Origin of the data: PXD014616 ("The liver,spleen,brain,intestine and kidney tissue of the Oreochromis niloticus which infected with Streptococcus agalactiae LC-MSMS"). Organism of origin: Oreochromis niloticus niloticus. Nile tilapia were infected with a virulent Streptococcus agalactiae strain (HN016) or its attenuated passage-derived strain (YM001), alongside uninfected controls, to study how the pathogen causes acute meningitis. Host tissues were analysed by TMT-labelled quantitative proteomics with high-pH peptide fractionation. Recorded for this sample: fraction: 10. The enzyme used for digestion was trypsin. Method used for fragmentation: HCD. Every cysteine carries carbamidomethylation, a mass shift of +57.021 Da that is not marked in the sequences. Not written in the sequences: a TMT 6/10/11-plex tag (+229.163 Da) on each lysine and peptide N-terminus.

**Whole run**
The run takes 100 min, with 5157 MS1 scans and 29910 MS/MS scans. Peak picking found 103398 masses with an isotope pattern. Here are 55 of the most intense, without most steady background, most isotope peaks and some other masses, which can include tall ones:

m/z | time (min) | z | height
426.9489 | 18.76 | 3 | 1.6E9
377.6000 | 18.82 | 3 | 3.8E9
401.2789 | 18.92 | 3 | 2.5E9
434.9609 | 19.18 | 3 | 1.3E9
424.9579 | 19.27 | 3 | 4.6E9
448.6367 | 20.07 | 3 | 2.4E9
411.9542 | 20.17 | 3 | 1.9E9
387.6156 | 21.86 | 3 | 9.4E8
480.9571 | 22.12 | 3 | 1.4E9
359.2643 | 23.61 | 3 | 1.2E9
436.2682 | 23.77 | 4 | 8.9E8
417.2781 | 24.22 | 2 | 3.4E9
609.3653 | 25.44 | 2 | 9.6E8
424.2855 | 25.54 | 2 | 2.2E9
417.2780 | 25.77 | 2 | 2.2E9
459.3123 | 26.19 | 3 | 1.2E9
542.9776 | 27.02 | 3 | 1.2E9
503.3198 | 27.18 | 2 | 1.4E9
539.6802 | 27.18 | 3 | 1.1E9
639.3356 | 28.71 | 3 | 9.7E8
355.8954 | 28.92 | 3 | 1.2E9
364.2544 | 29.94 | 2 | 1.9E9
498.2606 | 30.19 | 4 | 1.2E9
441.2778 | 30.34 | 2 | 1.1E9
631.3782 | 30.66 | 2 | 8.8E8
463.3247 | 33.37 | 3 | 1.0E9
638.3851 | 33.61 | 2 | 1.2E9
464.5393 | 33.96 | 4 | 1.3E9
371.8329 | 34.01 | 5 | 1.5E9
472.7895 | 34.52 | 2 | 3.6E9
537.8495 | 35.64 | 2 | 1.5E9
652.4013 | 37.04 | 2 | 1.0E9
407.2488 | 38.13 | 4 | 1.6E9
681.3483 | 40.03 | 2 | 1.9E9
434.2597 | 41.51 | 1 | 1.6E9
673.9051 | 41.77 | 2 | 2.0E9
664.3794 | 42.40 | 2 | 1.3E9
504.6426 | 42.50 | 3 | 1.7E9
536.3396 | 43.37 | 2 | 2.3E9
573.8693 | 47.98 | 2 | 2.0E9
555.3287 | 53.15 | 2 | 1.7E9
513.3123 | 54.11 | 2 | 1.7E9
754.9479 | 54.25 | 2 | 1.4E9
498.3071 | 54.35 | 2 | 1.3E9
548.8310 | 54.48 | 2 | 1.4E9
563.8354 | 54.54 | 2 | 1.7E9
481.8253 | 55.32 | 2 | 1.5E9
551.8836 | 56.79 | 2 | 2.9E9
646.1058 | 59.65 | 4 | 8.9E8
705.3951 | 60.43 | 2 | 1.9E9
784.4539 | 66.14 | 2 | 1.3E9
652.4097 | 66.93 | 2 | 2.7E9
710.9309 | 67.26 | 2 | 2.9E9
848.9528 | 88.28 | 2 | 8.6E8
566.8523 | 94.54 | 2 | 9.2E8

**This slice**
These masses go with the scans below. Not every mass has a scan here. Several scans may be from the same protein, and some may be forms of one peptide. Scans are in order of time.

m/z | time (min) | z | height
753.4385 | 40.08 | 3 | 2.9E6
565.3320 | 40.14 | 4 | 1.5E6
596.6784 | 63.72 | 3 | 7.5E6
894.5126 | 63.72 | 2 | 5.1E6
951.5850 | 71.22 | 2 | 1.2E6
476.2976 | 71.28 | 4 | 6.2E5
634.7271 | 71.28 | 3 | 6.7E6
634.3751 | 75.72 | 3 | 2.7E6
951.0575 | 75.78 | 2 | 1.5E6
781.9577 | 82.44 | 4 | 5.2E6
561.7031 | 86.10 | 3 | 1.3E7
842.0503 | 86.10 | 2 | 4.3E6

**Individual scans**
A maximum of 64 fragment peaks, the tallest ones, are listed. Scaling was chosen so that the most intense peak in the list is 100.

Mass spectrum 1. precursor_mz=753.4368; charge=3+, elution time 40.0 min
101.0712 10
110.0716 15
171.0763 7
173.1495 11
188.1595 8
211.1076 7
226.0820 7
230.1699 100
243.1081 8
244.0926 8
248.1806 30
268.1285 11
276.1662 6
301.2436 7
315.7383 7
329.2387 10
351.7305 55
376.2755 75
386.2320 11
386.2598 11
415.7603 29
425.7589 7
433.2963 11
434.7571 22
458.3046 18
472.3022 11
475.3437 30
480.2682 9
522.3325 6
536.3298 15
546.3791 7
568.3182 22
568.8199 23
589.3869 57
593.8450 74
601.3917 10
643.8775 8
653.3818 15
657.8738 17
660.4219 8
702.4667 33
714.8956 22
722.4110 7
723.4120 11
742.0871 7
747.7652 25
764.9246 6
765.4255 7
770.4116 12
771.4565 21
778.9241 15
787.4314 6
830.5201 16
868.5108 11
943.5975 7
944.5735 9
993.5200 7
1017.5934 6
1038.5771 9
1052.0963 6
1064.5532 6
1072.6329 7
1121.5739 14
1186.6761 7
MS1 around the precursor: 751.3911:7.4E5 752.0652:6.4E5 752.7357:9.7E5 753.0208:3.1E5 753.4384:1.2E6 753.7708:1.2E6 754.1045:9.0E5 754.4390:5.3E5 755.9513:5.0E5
Peptide: KDQIQDQNQINVK - 99%
Ion assignments: 101.0712 immonium Q, 230.1699 tag ion, 243.1081 int(QN), 244.0926 int(DQ), 351.7305 b2++, 376.2755 y1, 415.7603 b3++, 472.3022 b4++, 475.3437 y2, 536.3298 b5++, 589.3869 y3, 593.8450 b6++, 657.8738 b7++, 714.8956 b8++, 747.7652 precursor-NH3+++, 770.4116 b9-NH3++, 778.9241 b9++, 830.5201 b3, 943.5975 b4, 944.5735 y6, 1072.6329 y7, 1186.6761 b6

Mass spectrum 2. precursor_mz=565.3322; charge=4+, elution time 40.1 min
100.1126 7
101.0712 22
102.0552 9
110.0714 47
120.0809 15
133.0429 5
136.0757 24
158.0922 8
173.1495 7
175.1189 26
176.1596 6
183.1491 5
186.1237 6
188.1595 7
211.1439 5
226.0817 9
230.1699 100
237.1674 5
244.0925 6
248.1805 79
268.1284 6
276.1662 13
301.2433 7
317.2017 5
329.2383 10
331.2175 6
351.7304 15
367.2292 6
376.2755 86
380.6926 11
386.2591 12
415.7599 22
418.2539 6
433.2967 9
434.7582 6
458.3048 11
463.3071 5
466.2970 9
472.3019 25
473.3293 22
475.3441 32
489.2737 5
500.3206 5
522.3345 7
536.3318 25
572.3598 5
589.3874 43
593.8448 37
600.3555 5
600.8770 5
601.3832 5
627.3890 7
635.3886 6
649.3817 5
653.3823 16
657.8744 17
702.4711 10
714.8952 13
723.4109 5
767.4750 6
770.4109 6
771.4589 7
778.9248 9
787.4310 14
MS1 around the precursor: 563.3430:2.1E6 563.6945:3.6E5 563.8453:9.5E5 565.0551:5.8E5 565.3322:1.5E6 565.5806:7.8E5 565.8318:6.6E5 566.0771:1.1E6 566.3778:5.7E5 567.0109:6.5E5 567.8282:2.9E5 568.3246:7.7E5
The same neutral mass as scan 1, in a different charge state and at about the same time. The peaks in common include scan 1's b5++, b6++, b7++, b8++, b9++, y1, y2 and y3.
Peptide: KDQIQDQNQINVK - 99%
Ion assignments: 101.0712 immonium Q, 230.1699 tag ion, 351.7304 b2++, 376.2755 y1, 415.7599 b3++, 472.3019 b4++, 475.3441 y2, 536.3318 b5++, 572.3598 y3-NH3, 589.3874 y3, 593.8448 b6++, 657.8744 b7++, 702.4711 y4, 714.8952 b8++, 770.4109 b9-NH3++, 778.9248 b9++

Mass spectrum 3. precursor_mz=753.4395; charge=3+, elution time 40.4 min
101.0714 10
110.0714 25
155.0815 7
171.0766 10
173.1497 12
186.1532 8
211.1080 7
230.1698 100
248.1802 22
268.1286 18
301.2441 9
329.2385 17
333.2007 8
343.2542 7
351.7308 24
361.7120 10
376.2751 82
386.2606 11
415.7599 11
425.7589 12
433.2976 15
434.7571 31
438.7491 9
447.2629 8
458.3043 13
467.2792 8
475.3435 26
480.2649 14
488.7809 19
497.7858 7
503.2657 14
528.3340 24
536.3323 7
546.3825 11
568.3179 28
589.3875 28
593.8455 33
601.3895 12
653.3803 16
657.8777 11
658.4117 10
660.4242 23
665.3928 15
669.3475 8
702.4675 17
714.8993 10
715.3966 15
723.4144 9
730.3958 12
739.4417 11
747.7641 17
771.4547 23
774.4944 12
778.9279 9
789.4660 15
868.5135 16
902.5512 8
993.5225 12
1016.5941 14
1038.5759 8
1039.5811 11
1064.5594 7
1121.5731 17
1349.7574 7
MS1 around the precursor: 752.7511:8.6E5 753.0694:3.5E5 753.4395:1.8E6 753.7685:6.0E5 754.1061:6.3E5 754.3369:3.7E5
Same neutral mass as scan 2, in a different charge state and at about the same time. Recurring here: that scan's b5++, b6++, b7++, b8++, b9++, y1, y2 and y3.
Peptide: KDQIQDQNQINVK - 99%
Ion assignments: 101.0714 immonium Q, 230.1698 tag ion, 351.7308 b2++, 376.2751 y1, 415.7599 b3++, 475.3435 y2, 536.3323 b5++, 589.3875 y3, 593.8455 b6++, 657.8777 b7++, 714.8993 b8++, 715.3966 b8++ isotope, 747.7641 precursor-NH3+++, 778.9279 b9++

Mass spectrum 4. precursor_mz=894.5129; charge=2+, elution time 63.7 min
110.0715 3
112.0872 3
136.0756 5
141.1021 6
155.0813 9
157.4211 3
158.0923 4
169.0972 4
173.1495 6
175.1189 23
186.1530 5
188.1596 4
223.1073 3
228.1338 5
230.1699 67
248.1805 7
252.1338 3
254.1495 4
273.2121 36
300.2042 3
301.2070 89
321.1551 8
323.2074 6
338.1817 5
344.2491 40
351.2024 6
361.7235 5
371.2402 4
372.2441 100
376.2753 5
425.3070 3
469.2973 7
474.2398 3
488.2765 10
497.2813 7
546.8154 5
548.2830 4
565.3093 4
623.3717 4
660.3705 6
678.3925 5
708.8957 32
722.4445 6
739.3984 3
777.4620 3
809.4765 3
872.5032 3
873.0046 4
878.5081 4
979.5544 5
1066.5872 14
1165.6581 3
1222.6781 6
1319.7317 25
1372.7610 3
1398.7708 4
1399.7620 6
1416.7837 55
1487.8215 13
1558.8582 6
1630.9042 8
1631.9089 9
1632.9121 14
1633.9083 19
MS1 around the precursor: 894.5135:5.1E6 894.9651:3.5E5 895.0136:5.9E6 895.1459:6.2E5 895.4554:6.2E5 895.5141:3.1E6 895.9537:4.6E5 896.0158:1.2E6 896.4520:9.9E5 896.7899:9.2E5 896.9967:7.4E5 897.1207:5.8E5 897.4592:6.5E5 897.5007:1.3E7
Peptide: AAPPGVSTTVLNIYR - 99%
Ion assignments: 112.0872 immonium R-NH3, 136.0756 immonium Y, 141.1021 int(AP-CO), 155.0813 int(PG), 158.0923 y1-NH3, 169.0972 int(AP), 175.1189 y1, 228.1338 int(LN), 230.1699 tag ion, 252.1338 int(PPG), 254.1495 int(PGV), 273.2121 a1, 301.2070 b1, 321.1551 y2-NH3, 338.1817 y2, 344.2491 a2, 351.2024 int(PPGV), 372.2441 b2, 469.2973 b3, 548.2830 y4-NH3, 565.3093 y4, 623.3717 b5, 660.3705 y12++, 678.3925 y5, 708.8957 y13++, 722.4445 b6, 777.4620 y6, 809.4765 b7, 878.5081 y7, 979.5544 y8, 1066.5872 y9, 1165.6581 y10, 1222.6781 y11, 1319.7317 y12, 1398.7708 y13-H2O, 1399.7620 y13-NH3, 1416.7837 y13, 1487.8215 y14

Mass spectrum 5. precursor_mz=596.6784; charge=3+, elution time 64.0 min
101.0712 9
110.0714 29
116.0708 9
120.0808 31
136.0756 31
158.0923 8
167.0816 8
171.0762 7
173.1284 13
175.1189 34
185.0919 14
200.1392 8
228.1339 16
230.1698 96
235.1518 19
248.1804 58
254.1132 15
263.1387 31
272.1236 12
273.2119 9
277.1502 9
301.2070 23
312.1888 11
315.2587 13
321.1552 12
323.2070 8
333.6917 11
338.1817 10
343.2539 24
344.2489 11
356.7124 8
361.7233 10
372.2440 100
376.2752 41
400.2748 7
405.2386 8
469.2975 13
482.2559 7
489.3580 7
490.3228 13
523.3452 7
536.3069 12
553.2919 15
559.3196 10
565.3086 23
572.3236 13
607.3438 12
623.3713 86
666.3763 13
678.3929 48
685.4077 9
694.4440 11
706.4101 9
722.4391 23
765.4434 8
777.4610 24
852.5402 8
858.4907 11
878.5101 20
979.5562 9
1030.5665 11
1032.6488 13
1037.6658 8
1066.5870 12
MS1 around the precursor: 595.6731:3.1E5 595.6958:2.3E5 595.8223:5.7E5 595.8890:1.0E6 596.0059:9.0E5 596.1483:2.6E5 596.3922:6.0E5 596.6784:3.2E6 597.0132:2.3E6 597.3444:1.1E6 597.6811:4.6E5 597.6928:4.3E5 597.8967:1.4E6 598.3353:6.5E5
The same neutral mass as scan 4, at another charge and at about the same time. Recurring here: that scan's y1, y2, y4, y5, y6, y7, y8 and y9.
Peptide: AAPPGVSTTVLNIYR - 99%
Ion assignments: 136.0756 immonium Y, 158.0923 y1-NH3, 175.1189 y1, 200.1392 int(LN-CO), 228.1339 int(LN), 230.1698 tag ion, 273.2119 a1, 301.2070 b1, 321.1552 y2-NH3, 338.1817 y2, 344.2489 a2, 372.2440 b2, 469.2975 b3, 565.3086 y4, 623.3713 b5, 678.3929 y5, 694.4440 a6, 722.4391 b6, 777.4610 y6, 878.5101 y7, 979.5562 y8, 1066.5870 y9

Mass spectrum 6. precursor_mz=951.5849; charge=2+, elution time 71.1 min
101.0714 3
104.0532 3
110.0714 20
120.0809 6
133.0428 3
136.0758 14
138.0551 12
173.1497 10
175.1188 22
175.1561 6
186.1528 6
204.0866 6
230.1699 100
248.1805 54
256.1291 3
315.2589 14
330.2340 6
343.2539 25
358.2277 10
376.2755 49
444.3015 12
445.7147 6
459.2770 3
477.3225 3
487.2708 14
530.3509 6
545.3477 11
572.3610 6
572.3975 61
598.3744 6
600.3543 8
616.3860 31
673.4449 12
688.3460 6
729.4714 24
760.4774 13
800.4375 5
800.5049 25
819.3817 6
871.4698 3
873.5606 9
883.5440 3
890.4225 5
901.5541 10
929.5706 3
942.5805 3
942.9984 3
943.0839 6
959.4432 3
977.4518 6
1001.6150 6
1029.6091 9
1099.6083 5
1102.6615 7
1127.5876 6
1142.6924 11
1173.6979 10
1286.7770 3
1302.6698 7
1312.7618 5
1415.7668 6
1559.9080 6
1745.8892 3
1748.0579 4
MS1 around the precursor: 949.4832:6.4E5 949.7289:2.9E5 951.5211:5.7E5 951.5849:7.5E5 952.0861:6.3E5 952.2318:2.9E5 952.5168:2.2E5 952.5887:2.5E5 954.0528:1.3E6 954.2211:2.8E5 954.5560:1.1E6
Peptide: LTTALATQLSTPVK - 99%
Ion assignments: 101.0714 immonium Q, 230.1699 tag ion, 315.2589 a1, 343.2539 b1, 376.2755 y1, 444.3015 b2, 545.3477 b3, 572.3975 y3, 598.3744 b4-H2O, 616.3860 b4, 673.4449 y4, 729.4714 b5, 760.4774 y5, 800.5049 b6, 873.5606 y6, 883.5440 b7-H2O, 901.5541 b7, 942.5805 precursor-H2O++, 943.0839 precursor-NH3++, 1001.6150 y7, 1029.6091 b8, 1102.6615 y8, 1142.6924 b9, 1173.6979 y9, 1286.7770 y10, 1312.7618 b11-H2O, 1559.9080 y13

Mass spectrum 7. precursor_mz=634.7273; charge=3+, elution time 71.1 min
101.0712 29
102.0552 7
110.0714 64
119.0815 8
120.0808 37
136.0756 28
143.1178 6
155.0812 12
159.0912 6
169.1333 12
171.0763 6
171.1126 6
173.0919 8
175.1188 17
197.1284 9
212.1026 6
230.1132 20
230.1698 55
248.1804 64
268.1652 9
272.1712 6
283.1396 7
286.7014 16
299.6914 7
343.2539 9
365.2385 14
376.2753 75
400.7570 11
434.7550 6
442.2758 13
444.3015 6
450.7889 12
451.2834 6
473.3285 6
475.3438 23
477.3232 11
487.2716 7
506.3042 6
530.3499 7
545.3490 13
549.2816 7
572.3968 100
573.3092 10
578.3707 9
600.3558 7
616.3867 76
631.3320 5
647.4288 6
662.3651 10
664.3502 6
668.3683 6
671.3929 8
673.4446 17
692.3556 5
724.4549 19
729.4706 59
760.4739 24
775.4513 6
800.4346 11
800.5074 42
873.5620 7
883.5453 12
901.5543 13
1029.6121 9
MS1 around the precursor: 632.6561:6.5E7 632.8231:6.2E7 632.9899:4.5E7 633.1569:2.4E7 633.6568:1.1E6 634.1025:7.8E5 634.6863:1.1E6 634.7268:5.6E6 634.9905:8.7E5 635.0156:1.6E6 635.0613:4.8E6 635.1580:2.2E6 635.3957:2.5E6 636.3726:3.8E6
The same neutral mass as scan 6, at another charge and at about the same time. Shared peaks include scan 6's b6, b7, b8, y1, y3, y4, y5 and y6.
Peptide: LTTALATQLSTPVK - 99%
Ion assignments: 101.0712 immonium Q, 155.0812 int(TA-H2O), 169.1333 int(PV-CO), 173.0919 int(TA), 197.1284 int(PV), 212.1026 int(TQ-H2O), 230.1132 int(TQ), 230.1698 tag ion, 286.7014 y3++, 343.2539 b1, 376.2753 y1, 444.3015 b2, 475.3438 y2, 545.3490 b3, 572.3968 y3, 616.3867 b4, 673.4446 y4, 729.4706 b5, 760.4739 y5, 800.5074 b6, 873.5620 y6, 883.5453 b7-H2O, 901.5543 b7, 1029.6121 b8

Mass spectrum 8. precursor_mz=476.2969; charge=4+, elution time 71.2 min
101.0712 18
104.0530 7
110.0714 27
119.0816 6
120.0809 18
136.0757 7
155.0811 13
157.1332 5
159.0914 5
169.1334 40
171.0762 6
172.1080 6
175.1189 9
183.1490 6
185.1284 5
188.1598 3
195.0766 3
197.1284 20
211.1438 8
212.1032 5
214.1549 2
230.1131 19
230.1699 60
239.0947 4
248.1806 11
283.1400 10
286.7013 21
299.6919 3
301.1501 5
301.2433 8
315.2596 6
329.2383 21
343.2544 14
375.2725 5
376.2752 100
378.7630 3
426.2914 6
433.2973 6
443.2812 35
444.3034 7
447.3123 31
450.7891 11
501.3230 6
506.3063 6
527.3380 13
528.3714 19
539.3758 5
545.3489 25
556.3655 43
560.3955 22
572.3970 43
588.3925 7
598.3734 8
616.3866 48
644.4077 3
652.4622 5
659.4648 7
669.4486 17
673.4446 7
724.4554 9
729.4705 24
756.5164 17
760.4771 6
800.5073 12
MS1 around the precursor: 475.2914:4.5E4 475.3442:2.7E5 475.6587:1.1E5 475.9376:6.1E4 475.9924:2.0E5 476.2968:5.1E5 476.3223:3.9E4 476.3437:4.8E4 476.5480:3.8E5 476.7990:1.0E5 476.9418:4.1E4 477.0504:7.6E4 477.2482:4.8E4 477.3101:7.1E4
The same neutral mass as scan 7, in a different charge state and at about the same time. Shared peaks include that scan's b4, b5, b6, y1, y3, y3++, y4 and y5.
Peptide: LTTALATQLSTPVK - 99%
Ion assignments: 101.0712 immonium Q, 230.1699 tag ion, 283.1400 int(ATQ-H2O), 286.7013 y3++, 301.1501 int(ATQ), 315.2596 a1, 343.2544 b1, 376.2752 y1, 426.2914 b2-H2O, 444.3034 b2, 527.3380 b3-H2O, 545.3489 b3, 572.3970 y3, 588.3925 a4, 598.3734 b4-H2O, 616.3866 b4, 673.4446 y4, 729.4705 b5, 760.4771 y5, 800.5073 b6
Likely co-fragmented peptide: VNIIPVLAK/3 at m/z 475.66, with 443.2812 b2, 447.3123 y2, 556.3655 b3, 560.3955 y3, 659.4648 y4, 669.4486 b4, 756.5164 y5

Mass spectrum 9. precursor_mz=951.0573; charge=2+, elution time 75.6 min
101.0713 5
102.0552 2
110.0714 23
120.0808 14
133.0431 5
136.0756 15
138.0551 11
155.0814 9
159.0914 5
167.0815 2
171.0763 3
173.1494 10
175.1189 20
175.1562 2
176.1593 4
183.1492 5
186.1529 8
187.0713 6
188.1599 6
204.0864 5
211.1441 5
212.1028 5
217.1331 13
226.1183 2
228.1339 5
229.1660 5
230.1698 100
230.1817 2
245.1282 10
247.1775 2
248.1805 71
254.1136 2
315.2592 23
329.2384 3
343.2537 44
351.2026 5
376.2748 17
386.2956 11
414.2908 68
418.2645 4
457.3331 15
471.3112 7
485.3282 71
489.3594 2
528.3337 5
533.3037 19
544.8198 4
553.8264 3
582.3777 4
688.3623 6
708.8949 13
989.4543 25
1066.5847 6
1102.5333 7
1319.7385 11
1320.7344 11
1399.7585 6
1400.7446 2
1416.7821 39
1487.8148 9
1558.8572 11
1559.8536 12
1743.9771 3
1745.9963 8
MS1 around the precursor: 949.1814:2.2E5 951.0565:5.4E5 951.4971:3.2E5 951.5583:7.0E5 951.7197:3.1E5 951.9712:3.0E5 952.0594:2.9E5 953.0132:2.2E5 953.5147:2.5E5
Against scan 5, the neutral mass is about 113.09 Da heavier. The peaks in common include scan 5's y1 and y9. Moved by the same mass: scan 5's b1 to 414.2908 (b2 here), b2 to 485.3282 (b3 here), b3 to 582.3777 (b4 here).
Peptide: LAAPPGVSTTVLNIYR - 90%
Ion assignments: 136.0756 immonium Y, 155.0814 int(PG), 175.1189 y1, 228.1339 int(LN), 230.1698 tag ion, 315.2592 a1, 343.2537 b1, 351.2026 int(PPGV), 386.2956 a2, 414.2908 b2, 457.3331 a3, 485.3282 b3, 582.3777 b4, 708.8949 y13++, 1066.5847 y9, 1319.7385 y12, 1320.7344 y12 isotope, 1399.7585 y13-NH3, 1416.7821 y13, 1487.8148 y14, 1558.8572 y15, 1559.8536 y15 isotope

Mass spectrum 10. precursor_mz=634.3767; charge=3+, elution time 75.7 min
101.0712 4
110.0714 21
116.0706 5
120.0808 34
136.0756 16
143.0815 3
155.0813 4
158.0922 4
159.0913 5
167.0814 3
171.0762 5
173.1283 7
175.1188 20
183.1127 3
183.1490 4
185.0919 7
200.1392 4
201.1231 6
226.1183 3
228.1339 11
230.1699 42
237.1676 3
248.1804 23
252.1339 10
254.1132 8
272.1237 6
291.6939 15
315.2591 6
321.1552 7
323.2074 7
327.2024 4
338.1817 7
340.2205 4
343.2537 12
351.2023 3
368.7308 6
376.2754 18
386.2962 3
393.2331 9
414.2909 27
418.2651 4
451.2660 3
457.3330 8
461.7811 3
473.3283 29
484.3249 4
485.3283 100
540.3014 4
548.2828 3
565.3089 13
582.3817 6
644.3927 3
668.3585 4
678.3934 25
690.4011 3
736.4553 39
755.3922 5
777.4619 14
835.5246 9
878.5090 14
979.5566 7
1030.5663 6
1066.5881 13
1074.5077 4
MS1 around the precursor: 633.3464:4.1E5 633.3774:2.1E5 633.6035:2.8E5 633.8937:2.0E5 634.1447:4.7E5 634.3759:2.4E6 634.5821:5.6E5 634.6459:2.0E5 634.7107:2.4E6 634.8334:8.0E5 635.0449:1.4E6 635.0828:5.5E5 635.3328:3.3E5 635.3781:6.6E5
Same neutral mass as scan 9, at another charge and at about the same time. Recurring here: that scan's b1, b2, b3, b4, y1 and y9.
Peptide: LAAPPGVSTTVLNIYR - 99%
Ion assignments: 136.0756 immonium Y, 143.0815 int(AA), 155.0813 int(PG), 158.0922 y1-NH3, 173.1283 int(TV-CO), 175.1188 y1, 183.1127 int(TV-H2O), 200.1392 int(LN-CO), 201.1231 int(TV), 228.1339 int(LN), 230.1699 tag ion, 252.1339 int(PPG), 315.2591 a1, 321.1552 y2-NH3, 327.2024 int(VLN), 338.1817 y2, 343.2537 b1, 351.2023 int(PPGV), 386.2962 a2, 414.2909 b2, 451.2660 y3, 457.3330 a3, 485.3283 b3, 548.2828 y4-NH3, 565.3089 y4, 582.3817 b4, 678.3934 y5, 736.4553 b6, 777.4619 y6, 835.5246 b7, 878.5090 y7, 979.5566 y8, 1066.5881 y9

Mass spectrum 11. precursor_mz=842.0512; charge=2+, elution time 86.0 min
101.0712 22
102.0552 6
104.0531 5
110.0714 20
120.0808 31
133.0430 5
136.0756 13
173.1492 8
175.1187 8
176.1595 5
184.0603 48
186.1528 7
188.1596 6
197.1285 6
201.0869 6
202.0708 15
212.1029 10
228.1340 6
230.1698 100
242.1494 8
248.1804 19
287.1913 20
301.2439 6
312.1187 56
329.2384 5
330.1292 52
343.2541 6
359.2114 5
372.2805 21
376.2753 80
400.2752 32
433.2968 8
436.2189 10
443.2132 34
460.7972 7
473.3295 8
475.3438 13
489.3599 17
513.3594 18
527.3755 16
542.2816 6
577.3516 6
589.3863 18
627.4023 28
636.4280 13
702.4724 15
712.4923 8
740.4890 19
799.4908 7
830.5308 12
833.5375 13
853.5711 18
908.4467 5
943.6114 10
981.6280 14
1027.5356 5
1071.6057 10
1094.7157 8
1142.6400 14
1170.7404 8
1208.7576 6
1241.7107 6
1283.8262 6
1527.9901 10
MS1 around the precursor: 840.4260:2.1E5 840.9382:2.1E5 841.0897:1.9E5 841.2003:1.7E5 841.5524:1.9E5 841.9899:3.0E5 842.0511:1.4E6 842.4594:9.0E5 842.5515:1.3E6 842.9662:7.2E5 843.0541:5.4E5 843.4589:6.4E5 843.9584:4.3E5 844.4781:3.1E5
Peptide: GIINLLQLNVK - 99%
Ion assignments: 101.0712 immonium Q, 230.1698 tag ion, 287.1913 b1, 372.2805 a2, 376.2753 y1, 400.2752 b2, 475.3438 y2, 513.3594 b3, 589.3863 y3, 627.4023 b4, 702.4724 y4, 712.4923 a5, 740.4890 b5, 830.5308 y5, 833.5375 precursor-NH3++, 853.5711 b6, 943.6114 y6, 981.6280 b7, 1094.7157 b8, 1170.7404 y8, 1208.7576 b9, 1283.8262 y9

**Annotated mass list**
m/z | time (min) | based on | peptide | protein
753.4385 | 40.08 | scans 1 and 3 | KDQIQDQNQINVK | a variant or close relative of Uncharacterized protein (I3JKA2)
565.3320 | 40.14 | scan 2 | KDQIQDQNQINVK | a variant or close relative of Uncharacterized protein (I3JKA2)
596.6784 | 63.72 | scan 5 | AAPPGVSTTVLNIYR | Uncharacterized protein (I3JKA2)
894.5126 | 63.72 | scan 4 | AAPPGVSTTVLNIYR | Uncharacterized protein (I3JKA2)
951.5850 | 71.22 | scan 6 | LTTALATQLSTPVK | Uncharacterized protein (I3JKA2)
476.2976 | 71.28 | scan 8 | LTTALATQLSTPVK | Uncharacterized protein (I3JKA2)
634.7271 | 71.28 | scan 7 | LTTALATQLSTPVK | Uncharacterized protein (I3JKA2)
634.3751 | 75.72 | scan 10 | LAAPPGVSTTVLNIYR | Uncharacterized protein (I3JKA2)
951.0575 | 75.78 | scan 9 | LAAPPGVSTTVLNIYR | Uncharacterized protein (I3JKA2)
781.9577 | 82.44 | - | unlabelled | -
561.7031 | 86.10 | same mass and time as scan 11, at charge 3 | GIINLLQLNVK | Uncharacterized protein (I3JKA2)
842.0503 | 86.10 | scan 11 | GIINLLQLNVK | Uncharacterized protein (I3JKA2)

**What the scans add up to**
- Scans 1, 2, 3, 4, 5, 6, 7, 8, 9, 10 and 11: 5 peptides of Uncharacterized protein (LOC100534459, I3JKA2) or of its close relatives.